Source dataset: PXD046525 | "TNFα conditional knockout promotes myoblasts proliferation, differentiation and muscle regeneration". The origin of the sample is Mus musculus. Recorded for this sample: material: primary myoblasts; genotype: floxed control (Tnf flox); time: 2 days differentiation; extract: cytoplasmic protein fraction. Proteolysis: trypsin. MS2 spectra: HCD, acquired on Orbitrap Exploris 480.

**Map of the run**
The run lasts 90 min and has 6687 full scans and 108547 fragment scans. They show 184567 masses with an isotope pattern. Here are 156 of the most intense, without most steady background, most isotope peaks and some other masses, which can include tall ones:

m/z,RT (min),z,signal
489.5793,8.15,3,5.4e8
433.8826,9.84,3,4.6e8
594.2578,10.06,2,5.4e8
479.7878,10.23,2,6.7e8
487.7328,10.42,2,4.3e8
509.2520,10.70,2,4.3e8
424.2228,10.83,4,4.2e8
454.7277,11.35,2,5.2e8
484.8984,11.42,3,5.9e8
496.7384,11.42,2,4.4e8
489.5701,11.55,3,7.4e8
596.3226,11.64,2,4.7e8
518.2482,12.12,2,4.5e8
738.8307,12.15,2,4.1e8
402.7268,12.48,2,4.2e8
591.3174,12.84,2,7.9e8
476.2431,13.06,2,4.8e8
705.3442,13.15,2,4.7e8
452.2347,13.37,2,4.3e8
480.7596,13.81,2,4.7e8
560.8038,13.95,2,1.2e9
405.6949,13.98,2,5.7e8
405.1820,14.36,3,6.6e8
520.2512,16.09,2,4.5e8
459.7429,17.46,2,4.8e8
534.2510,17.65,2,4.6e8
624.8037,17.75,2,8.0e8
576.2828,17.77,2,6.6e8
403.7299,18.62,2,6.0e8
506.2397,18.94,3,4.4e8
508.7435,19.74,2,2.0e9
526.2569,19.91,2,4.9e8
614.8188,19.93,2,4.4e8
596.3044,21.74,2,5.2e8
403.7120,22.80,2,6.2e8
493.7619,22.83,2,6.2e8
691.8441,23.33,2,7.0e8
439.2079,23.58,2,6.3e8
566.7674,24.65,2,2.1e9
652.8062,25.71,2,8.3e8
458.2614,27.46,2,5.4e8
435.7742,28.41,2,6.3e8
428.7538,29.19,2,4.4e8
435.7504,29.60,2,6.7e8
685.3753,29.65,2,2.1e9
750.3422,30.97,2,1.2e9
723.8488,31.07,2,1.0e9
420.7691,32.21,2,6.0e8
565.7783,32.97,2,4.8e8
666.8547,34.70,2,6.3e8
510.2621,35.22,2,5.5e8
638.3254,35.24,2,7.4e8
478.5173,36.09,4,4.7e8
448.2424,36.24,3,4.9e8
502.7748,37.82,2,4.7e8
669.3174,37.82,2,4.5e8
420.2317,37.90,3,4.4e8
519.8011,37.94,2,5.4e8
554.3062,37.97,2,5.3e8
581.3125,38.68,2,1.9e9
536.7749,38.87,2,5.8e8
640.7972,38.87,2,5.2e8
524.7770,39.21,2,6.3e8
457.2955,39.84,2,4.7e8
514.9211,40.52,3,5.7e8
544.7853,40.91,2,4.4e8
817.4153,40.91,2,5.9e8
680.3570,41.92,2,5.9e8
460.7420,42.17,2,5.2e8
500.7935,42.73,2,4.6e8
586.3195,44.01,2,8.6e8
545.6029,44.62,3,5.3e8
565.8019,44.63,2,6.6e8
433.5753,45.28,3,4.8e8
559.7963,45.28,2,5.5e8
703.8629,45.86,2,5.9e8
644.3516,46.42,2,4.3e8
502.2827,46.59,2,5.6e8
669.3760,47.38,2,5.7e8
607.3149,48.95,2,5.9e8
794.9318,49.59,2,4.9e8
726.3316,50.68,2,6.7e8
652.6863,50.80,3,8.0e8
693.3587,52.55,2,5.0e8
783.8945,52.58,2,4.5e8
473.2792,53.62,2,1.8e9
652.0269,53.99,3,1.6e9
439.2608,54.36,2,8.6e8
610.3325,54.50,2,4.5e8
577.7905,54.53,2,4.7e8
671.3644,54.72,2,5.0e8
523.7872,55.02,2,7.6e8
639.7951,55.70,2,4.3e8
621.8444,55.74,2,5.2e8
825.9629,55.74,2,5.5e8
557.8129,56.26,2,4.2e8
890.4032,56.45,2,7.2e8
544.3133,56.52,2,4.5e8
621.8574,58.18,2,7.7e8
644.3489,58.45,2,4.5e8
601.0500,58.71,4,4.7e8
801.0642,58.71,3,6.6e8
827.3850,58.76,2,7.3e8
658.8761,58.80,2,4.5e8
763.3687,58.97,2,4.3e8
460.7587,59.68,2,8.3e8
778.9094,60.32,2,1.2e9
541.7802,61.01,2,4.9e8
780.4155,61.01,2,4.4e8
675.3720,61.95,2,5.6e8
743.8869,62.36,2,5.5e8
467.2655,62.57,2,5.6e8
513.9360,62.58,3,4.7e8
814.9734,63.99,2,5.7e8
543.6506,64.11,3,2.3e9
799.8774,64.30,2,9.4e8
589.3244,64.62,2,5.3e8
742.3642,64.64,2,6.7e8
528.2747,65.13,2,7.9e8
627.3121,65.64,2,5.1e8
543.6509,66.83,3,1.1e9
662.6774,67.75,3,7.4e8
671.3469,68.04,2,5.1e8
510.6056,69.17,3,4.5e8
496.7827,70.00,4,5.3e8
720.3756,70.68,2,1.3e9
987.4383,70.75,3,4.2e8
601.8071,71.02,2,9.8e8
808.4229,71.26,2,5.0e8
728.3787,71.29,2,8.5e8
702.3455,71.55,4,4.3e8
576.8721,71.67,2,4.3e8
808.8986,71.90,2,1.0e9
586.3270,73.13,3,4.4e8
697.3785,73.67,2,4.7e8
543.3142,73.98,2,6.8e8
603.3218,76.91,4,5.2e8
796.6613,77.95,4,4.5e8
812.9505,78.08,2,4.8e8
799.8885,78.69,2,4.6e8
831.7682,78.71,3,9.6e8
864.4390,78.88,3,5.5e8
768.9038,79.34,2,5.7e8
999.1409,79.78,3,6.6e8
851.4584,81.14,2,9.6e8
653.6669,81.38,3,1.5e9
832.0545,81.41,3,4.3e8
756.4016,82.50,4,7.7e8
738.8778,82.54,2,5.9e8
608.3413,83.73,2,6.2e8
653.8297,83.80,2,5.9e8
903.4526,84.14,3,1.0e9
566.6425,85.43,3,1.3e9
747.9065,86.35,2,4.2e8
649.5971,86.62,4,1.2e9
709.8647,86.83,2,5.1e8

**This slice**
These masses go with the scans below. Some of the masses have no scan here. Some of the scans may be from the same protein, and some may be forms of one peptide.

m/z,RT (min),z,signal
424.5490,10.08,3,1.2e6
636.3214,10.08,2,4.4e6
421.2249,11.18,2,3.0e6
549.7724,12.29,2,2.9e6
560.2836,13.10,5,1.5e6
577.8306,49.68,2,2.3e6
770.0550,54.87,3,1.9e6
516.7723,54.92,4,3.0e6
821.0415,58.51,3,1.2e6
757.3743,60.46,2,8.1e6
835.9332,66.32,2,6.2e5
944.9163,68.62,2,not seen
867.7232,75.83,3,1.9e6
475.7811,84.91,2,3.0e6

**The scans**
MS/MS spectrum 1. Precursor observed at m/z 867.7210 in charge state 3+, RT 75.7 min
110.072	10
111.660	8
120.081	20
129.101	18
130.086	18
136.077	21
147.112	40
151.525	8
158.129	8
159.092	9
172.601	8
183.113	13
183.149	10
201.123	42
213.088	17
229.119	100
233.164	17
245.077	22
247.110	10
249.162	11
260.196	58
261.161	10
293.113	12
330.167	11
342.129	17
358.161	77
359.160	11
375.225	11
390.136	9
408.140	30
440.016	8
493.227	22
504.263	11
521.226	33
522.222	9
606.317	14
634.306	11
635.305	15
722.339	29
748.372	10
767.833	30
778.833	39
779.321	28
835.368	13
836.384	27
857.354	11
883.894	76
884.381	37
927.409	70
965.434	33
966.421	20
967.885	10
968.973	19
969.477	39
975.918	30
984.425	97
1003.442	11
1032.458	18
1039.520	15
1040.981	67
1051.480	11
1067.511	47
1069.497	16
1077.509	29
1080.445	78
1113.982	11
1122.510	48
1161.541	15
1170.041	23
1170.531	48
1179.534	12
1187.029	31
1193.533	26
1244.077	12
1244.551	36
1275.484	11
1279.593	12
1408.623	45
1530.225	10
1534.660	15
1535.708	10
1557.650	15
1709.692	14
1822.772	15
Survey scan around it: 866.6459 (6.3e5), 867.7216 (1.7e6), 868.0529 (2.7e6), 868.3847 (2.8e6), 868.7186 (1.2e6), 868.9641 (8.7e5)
Match: not identified

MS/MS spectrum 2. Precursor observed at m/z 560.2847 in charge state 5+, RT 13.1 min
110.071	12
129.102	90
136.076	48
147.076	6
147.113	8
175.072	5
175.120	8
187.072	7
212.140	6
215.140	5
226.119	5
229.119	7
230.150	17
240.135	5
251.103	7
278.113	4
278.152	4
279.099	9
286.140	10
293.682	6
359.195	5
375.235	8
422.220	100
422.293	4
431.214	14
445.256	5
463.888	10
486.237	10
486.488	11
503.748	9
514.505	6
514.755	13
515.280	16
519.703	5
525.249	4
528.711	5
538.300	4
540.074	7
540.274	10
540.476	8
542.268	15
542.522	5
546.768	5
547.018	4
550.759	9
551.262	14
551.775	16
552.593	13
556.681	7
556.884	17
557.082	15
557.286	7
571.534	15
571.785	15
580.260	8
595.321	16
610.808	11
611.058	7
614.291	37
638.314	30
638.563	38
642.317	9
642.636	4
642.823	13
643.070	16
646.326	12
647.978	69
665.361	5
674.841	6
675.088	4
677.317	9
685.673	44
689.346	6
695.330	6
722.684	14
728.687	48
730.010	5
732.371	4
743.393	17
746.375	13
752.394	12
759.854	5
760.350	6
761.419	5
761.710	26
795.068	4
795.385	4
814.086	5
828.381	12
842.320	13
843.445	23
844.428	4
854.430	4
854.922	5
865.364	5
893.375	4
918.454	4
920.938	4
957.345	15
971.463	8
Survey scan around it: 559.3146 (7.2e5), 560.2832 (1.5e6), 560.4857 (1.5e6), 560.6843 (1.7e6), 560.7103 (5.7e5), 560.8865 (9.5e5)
Match: not identified

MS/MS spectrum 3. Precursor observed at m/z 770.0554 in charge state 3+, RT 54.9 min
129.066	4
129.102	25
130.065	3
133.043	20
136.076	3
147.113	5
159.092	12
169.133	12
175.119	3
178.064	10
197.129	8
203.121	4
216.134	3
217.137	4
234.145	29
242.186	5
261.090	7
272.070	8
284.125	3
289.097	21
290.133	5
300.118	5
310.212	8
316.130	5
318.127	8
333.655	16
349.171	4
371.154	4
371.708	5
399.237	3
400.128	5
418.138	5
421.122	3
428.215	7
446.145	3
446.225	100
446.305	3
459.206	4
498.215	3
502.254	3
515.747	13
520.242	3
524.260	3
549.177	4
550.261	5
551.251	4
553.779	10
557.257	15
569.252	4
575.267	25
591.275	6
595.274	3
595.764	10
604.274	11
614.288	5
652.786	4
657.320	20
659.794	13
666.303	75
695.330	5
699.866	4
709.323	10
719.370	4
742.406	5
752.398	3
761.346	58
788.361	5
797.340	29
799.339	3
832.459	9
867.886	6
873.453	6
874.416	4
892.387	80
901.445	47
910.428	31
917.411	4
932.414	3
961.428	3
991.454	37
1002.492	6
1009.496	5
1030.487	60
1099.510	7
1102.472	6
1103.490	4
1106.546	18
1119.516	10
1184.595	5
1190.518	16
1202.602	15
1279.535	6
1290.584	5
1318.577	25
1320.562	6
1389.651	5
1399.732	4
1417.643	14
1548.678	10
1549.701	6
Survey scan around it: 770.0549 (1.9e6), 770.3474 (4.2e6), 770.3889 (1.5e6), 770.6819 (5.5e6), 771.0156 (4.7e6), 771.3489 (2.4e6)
Match: LKPSTAYAPEGSPVLMPAYC(+57.02)R (almost certain)
Source protein: Oxaloacetate tautomerase FAHD1, mitochondrial (Fahd1, Q8R0F8)
Peak identities:
133.043	imm(C(cam))
136.076	imm(Y)
175.119	y1
242.186	b2
284.125	int(PEG)
310.212	int(PVL)
318.127	y2-NH3
333.655	y5++
371.154	int(PEGS)
498.215	y3
520.242	int(PSTAY)
553.779	y9++
569.252	y4
591.275	int(PSTAYA)
666.303	y5
699.866	b14++
797.340	y6
832.459	b8
910.428	y7
1009.496	y8
1106.546	y9
1184.595	b12-H2O
1202.602	b12

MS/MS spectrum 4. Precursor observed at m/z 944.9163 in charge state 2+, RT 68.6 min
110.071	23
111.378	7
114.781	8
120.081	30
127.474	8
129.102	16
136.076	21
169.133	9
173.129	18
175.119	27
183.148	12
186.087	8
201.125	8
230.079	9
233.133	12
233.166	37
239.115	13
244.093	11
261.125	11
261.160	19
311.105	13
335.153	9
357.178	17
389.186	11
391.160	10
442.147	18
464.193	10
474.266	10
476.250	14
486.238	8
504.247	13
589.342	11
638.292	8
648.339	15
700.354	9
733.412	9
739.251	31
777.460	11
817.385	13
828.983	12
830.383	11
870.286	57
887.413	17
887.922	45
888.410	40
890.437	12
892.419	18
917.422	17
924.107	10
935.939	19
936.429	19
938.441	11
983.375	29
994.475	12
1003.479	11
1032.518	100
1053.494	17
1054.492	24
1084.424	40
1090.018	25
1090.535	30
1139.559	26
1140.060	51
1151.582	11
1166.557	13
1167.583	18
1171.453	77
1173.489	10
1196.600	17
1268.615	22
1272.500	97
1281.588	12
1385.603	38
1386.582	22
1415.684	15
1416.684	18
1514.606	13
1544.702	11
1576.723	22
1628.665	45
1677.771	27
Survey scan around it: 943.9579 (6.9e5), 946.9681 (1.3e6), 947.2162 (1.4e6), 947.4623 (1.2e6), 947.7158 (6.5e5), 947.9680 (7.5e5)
Match: IFGGELTSTIMC(+57.02)DEC(+57.02)R (almost certain)
Source protein: Ubiquitin carboxyl-terminal hydrolase 16 (Usp16, Q99LG0)
Peak identities:
120.081	imm(F)
175.119	y1
233.166	a2
244.093	int(GGE)
261.160	b2
335.153	y2
357.178	int(GGEL)
391.160	int(FGGE)
464.193	y3
476.250	a5
486.238	b5-H2O
504.247	b5
739.251	y5
870.286	y6
983.375	y7
1084.424	y8
1171.453	y9
1272.500	y10
1385.603	y11
1628.665	y14

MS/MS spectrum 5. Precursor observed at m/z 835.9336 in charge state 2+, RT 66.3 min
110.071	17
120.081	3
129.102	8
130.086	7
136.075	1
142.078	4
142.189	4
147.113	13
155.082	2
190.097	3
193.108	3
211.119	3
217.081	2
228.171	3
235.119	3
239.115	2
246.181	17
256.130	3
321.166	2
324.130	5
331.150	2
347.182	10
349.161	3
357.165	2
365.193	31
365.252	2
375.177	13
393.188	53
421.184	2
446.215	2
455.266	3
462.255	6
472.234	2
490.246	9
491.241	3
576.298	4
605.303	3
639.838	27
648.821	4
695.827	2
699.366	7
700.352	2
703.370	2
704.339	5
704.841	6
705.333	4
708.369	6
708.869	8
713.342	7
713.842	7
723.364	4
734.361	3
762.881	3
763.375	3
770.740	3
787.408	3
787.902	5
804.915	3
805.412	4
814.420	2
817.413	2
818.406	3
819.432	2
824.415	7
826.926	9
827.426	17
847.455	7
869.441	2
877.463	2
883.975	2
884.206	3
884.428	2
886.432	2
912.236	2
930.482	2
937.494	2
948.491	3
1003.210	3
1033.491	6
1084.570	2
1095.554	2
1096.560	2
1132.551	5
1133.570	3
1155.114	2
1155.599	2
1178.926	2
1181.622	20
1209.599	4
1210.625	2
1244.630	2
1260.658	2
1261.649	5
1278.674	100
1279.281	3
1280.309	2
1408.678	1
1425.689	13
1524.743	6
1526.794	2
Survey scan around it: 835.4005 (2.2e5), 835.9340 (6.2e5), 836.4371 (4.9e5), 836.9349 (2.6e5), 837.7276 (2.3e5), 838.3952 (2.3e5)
Match: PGTHPPFITFNSEVK (almost certain)
Source protein: Chloride intracellular channel protein 4 (Clic4, Q9QYB1)
Peak identities:
110.071	imm(H)
120.081	imm(F)
129.102	y1-H2O
130.086	y1-NH3
147.113	y1
155.082	b2
211.119	int(TH-CO)
217.081	int(SE)
228.171	y2-H2O
235.119	int(HP)
239.115	int(TH)
246.181	y2
256.130	b3
365.193	a4
375.177	b4-H2O
393.188	b4
455.266	int(PPFI)
462.255	y4
472.234	b5-H2O
490.246	b5
576.298	y5
605.303	b11++
639.838	y11++
648.821	b12++
699.366	y12-H2O++
704.339	b13-H2O++
704.841	b13-NH3++
708.369	y12++
708.869	y12++ isotope
713.342	b13++
713.842	b13++ isotope
723.364	y6
734.361	b7
762.881	b14++
787.408	y14++
824.415	y7
826.926	precursor-H2O++
827.426	precursor-NH3++
847.455	b8
930.482	b9-H2O
937.494	y8
948.491	b9
1084.570	y9
1095.554	b10
1181.622	y10
1209.599	b11
1260.658	y11-H2O
1261.649	y11-NH3
1278.674	y11
1408.678	b13-NH3
1425.689	b13
1524.743	b14

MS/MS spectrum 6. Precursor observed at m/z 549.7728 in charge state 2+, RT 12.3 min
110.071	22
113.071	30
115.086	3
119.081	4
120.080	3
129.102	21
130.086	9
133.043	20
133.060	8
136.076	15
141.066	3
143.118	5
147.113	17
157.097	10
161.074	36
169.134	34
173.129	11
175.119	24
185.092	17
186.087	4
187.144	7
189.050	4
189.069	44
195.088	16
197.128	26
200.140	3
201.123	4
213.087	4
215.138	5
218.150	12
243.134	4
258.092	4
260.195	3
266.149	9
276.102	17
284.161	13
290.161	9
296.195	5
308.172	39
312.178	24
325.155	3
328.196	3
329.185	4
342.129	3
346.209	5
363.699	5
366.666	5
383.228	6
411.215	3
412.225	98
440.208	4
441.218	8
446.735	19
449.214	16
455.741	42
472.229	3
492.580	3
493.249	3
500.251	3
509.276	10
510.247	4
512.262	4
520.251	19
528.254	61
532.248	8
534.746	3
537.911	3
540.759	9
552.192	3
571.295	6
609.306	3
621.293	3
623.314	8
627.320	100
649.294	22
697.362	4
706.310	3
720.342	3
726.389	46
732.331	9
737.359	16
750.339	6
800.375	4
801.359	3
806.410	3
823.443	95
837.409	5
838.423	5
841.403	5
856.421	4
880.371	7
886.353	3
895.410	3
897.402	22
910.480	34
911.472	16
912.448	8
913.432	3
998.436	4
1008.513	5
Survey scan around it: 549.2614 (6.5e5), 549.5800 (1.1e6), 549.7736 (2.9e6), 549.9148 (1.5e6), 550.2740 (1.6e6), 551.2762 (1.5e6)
Match: GMSPVVSEHR (almost certain)
Source protein: Ataxin-2 (Atxn2, O70305)
Peak identities:
110.071	imm(H)
157.097	int(SP-CO)
161.074	a2
169.134	int(PV-CO)
175.119	y1
185.092	int(SP)
189.069	b2
197.128	int(PV)
258.092	b3-H2O
266.149	int(SPV-H2O)
276.102	b3
284.161	int(SPV)
296.195	int(PVV)
312.178	y2
363.699	y6++
383.228	int(SPVV)
412.225	y7++
441.218	y3
446.735	y8-H2O++
455.741	y8++
510.247	y4-H2O
528.254	y4
571.295	b6
609.306	y5-H2O
627.320	y5
726.389	y6
806.410	y7-NH3
823.443	y7
910.480	y8

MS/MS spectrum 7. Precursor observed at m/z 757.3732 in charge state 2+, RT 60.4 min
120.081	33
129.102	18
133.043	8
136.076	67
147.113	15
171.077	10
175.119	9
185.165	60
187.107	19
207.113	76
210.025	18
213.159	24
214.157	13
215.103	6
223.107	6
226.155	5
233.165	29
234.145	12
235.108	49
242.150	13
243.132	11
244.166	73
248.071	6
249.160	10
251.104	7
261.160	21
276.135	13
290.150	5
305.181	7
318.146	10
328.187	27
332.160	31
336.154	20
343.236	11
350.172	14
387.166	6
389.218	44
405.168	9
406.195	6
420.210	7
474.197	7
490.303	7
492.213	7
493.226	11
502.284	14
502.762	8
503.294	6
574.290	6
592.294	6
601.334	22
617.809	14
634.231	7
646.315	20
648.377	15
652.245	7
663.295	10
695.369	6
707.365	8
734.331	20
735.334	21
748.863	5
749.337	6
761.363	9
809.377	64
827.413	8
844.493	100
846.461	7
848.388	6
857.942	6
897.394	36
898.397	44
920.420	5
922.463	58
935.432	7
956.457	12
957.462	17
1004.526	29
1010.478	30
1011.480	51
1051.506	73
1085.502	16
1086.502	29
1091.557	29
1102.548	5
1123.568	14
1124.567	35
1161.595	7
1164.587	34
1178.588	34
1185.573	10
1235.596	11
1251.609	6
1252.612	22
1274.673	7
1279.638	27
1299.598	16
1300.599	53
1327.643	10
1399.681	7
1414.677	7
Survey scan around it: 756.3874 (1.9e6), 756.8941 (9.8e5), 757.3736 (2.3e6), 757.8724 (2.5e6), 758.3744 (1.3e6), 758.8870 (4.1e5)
Match: SFTSSC(+57.02)PVSAFVPK (almost certain)
Source protein: Oxaloacetate tautomerase FAHD1, mitochondrial (Fahd1, Q8R0F8)
Peak identities:
120.081	imm(F)
129.102	y1-H2O
133.043	imm(C(cam))
147.113	y1
207.113	a2
226.155	y2-H2O
235.108	b2
244.166	y2
318.146	b3-H2O
336.154	b3
343.236	y3
490.303	y4
492.213	b5-H2O
502.762	y9++
601.334	int(PVSAFV)
648.377	y6
652.245	b6-H2O
748.863	precursor-NH3++
844.493	y8
1004.526	y9
1091.557	y10
1178.588	y11
1279.638	y12
Probably mixed in: IFQILYANEGESK, charge 2, m/z 756.39; its peaks: y2 234.145, b2 261.160, b3 389.218, y4 420.210, y6 663.295, y7 734.331, y8 897.394, y9 1010.478, y10 1123.568

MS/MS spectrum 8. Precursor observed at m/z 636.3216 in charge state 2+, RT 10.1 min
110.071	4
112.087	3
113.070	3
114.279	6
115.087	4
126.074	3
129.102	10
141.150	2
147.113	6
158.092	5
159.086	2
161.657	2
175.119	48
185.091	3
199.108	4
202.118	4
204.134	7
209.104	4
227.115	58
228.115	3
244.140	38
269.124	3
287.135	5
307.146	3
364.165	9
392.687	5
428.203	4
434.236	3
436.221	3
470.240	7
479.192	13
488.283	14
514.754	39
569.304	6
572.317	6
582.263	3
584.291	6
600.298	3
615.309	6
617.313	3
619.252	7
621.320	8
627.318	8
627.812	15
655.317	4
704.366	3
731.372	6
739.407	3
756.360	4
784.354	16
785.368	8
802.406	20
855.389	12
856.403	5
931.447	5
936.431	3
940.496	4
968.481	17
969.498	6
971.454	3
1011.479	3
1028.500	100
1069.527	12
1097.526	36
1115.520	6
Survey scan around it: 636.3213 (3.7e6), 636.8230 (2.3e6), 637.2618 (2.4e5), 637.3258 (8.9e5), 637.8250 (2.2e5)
Match: SRPEANEALER (almost certain)
Source protein: Chloride intracellular channel protein 4 (Clic4, Q9QYB1)
Peak identities:
112.087	imm(R-NH3)
158.092	y1-NH3
175.119	y1
227.115	b2-NH3
244.140	b2
287.135	y2-NH3
392.687	b7++
428.203	b8++
470.240	b4
488.283	y4
514.754	y9++
584.291	y10-NH3++
600.298	y5-NH3
627.318	precursor-H2O++
627.812	precursor-NH3++
655.317	b6
731.372	y6
756.360	a7
784.354	b7
785.368	y7-NH3
802.406	y7
855.389	b8
931.447	y8
968.481	b9
1011.479	y9-NH3
1028.500	y9
1069.527	a10
1097.526	b10

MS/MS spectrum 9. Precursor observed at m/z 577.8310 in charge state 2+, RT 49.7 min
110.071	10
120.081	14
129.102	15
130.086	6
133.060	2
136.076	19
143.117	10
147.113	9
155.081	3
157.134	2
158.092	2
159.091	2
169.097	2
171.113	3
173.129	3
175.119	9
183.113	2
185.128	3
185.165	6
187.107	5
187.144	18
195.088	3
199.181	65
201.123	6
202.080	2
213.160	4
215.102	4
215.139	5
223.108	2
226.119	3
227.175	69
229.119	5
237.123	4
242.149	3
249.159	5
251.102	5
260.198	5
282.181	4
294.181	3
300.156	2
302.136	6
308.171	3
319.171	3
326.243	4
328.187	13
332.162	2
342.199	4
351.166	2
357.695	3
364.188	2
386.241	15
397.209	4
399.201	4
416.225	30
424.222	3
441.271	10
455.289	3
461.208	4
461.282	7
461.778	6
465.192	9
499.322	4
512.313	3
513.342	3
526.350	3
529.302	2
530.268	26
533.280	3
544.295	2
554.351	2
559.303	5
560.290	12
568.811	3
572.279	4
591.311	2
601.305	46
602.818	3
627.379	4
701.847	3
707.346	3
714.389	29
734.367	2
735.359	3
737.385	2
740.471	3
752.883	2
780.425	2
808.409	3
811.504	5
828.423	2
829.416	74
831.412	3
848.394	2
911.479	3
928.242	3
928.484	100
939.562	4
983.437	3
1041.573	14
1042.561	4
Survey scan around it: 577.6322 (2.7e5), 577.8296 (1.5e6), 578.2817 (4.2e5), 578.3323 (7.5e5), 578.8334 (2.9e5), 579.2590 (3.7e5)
Match: ILVDLANPSGR (almost certain)
Source protein: Plexin-A1 (Plxna1, P70206)
Peak identities:
157.134	int(LA-CO)
158.092	y1-NH3
175.119	y1
185.128	int(LA)
185.165	int(LV-CO)
187.107	int(VD-CO)
199.181	a2
201.123	int(DL-CO)
213.160	int(LV)
215.102	int(VD)
227.175	b2
229.119	int(DL)
300.156	int(DLA)
319.171	y3
326.243	b3
328.187	int(LVD)
357.695	y7++
399.201	y4-NH3
416.225	y4
441.271	b4
530.268	y5
554.351	b5
601.305	y6
714.389	y7
829.416	y8
928.484	y9
1041.573	y10

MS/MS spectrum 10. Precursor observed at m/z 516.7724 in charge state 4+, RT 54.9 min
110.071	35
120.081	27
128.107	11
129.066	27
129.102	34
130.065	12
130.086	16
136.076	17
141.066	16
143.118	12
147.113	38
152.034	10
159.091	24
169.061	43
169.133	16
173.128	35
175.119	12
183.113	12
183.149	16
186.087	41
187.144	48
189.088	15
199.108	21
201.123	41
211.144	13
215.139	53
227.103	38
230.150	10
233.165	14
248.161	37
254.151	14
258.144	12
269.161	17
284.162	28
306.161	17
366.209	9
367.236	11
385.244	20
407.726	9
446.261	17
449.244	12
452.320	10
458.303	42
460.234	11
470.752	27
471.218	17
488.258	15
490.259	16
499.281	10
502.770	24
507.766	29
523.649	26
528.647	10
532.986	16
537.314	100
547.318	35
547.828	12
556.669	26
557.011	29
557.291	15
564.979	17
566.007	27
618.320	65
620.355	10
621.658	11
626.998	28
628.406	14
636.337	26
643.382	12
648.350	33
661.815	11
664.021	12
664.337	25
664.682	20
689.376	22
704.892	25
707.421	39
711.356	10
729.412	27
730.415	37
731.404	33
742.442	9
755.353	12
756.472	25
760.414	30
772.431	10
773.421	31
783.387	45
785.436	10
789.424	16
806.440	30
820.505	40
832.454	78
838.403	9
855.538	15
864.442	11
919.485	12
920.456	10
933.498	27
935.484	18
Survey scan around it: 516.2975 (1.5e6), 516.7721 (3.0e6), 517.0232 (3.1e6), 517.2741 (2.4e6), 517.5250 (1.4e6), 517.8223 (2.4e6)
Match: GQWFHISDTHVQAVPITK (almost certain)
Source protein: Ubiquitin carboxyl-terminal hydrolase 16 (Usp16, Q99LG0)
Peak identities:
110.071	imm(H)
120.081	imm(F)
129.102	y1-H2O
130.086	y1-NH3
147.113	y1
159.091	imm(W)
169.061	b2-NH3
186.087	b2
230.150	y2-H2O
248.161	y2
458.303	y4
471.218	int(WFH)
547.318	y10++
564.979	y15+++
626.998	y16+++
628.406	y6
648.350	y12++
704.892	y13++
756.472	y7
773.421	y14++
838.403	b7-H2O
855.538	y8

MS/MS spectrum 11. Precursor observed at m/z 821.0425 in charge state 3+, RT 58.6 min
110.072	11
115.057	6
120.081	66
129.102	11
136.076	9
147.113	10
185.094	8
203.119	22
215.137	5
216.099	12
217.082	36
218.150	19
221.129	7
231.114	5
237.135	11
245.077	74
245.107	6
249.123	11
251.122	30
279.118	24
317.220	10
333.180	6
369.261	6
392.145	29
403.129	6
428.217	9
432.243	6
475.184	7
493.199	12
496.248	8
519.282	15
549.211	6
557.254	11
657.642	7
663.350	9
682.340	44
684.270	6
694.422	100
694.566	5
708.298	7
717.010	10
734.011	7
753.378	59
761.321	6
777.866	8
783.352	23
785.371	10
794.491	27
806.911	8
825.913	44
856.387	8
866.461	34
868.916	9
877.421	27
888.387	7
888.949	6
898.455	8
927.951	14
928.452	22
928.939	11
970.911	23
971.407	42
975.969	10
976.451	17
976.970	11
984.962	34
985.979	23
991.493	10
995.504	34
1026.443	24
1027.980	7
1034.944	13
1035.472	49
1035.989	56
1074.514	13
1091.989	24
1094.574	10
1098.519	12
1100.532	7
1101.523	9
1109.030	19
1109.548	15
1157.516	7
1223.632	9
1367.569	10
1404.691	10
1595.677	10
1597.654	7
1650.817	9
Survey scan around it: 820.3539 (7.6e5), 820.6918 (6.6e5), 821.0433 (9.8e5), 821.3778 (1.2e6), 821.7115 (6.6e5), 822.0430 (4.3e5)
Match: DEFTNTCPSDKEVEIAYSDVAK (almost certain)
Source protein: Chloride intracellular channel protein 4 (Clic4, Q9QYB1)
Peak identities:
120.081	imm(F)
129.102	y1-H2O
136.076	imm(Y)
147.113	y1
185.094	int(PS)
216.099	int(TN)
217.082	a2
218.150	y2
221.129	int(FT-CO)
231.114	int(FT-H2O)
245.077	b2
249.123	int(FT)
317.220	y3
392.145	b3
403.129	int(CPSD)
428.217	int(PSDK)
432.243	y4
475.184	b4-H2O
493.199	b4
519.282	y5
557.254	int(PSDKE)
682.340	y6
684.270	b12++
708.298	b6
753.378	y7
825.913	y15++
866.461	y8
868.916	y16-NH3++
877.421	y16++
927.951	y17++
928.452	y17++ isotope
975.969	y18-H2O++
976.451	y18-NH3++
984.962	y18++
995.504	y9
1035.472	y19++
1094.574	y10
1109.030	y20++
1223.632	y11
1367.569	b12
1595.677	b14
1650.817	y15

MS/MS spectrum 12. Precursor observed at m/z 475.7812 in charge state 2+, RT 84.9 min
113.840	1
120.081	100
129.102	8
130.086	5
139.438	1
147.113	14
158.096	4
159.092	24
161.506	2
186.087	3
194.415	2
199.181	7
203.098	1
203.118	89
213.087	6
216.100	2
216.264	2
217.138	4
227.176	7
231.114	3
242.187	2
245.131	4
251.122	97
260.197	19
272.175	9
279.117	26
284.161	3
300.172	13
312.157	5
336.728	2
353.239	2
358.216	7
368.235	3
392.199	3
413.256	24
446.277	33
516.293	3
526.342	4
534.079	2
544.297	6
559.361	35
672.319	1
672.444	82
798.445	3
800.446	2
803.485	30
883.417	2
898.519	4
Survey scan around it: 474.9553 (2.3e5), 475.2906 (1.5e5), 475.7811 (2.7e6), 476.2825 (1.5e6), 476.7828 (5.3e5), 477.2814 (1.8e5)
Match: FMILWLK (almost certain)
Source protein: Chloride intracellular channel protein 4 (Clic4, Q9QYB1) (or a close relative)
Peak identities:
120.081	imm(F)
129.102	y1-H2O
130.086	y1-NH3
147.113	y1
159.092	imm(W)
199.181	int(IL-CO)
217.138	int(MI-CO)
227.176	int(IL)
242.187	y2-H2O
245.131	int(MI)
251.122	a2
260.197	y2
272.175	int(LW-CO)
279.117	b2
300.172	int(LW)
336.728	y5++
358.216	int(MIL)
392.199	b3
413.256	int(ILW)
446.277	y3
526.342	int(ILWL)
544.297	int(MILW)
559.361	y4
672.444	y5
803.485	y6

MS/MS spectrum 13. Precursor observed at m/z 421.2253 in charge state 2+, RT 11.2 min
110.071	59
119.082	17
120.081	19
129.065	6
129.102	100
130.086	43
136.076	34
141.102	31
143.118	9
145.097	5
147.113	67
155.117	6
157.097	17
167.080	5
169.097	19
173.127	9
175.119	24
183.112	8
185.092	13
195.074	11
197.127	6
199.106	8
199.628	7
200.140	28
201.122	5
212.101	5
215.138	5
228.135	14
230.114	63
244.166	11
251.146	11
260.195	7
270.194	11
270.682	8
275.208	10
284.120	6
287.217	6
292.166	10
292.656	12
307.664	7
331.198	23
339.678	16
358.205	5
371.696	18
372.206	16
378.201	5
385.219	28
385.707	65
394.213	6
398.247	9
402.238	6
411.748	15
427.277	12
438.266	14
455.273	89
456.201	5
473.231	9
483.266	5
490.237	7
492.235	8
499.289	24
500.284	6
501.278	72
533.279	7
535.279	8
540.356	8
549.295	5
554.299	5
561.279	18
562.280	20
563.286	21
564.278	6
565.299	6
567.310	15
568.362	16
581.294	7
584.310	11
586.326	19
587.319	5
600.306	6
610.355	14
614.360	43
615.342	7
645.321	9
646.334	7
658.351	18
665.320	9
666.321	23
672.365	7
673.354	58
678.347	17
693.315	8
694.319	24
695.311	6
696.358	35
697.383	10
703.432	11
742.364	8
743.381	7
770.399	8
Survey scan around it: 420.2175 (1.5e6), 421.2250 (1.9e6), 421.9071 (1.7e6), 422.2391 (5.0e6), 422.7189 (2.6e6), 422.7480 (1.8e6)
Match: APSIDNPK (almost certain)
Source protein: Plexin-A1 (Plxna1, P70206)
Peak identities:
129.102	y1-H2O
130.086	y1-NH3
141.102	a2
147.113	y1
169.097	b2
228.135	a3
244.166	y2
358.205	y3
385.707	y7++
456.201	y4-NH3
473.231	y4
586.326	y5
673.354	y6
770.399	y7

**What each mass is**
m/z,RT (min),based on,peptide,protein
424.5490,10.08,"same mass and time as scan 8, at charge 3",SRPEANEALER,Clic4
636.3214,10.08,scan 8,SRPEANEALER,Clic4
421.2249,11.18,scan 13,APSIDNPK,Plxna1
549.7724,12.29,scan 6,GMSPVVSEHR,Atxn2
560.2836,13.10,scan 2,unlabelled,-
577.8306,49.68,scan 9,ILVDLANPSGR,Plxna1
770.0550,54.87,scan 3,LKPSTAYAPEGSPVLMPAYC(+57.02)R,Fahd1
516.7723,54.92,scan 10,GQWFHISDTHVQAVPITK,Usp16
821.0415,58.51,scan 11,DEFTNTCPSDKEVEIAYSDVAK,Clic4
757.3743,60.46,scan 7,SFTSSC(+57.02)PVSAFVPK,Fahd1
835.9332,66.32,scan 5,PGTHPPFITFNSEVK,Clic4
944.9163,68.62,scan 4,IFGGELTSTIMC(+57.02)DEC(+57.02)R,Usp16
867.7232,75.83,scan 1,unlabelled,-
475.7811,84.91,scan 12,FMILWLK,Clic4 (or a close relative)

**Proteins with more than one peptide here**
- Scans 3 and 7: 2 peptides of Oxaloacetate tautomerase FAHD1, mitochondrial (Fahd1, Q8R0F8). These scans cover residues 43-63 and 121-134 of its 221 residues.
- Scans 4 and 10: 2 peptides of Ubiquitin carboxyl-terminal hydrolase 16 (Usp16, Q99LG0). These scans cover residues 357-372 and 793-810 of its 825 residues.
- Scans 5, 8, 11 and 12: 4 peptides of Chloride intracellular channel protein 4 (Clic4, Q9QYB1). These scans cover residues 42-48, 71-85, 132-142 and 228-249 of its 253 residues. 1 of the peptides could also come from a close relative.
- Scans 9 and 13: 2 peptides of Plexin-A1 (Plxna1, P70206). These scans cover residues 458-468 and 1104-1111 of its 1894 residues.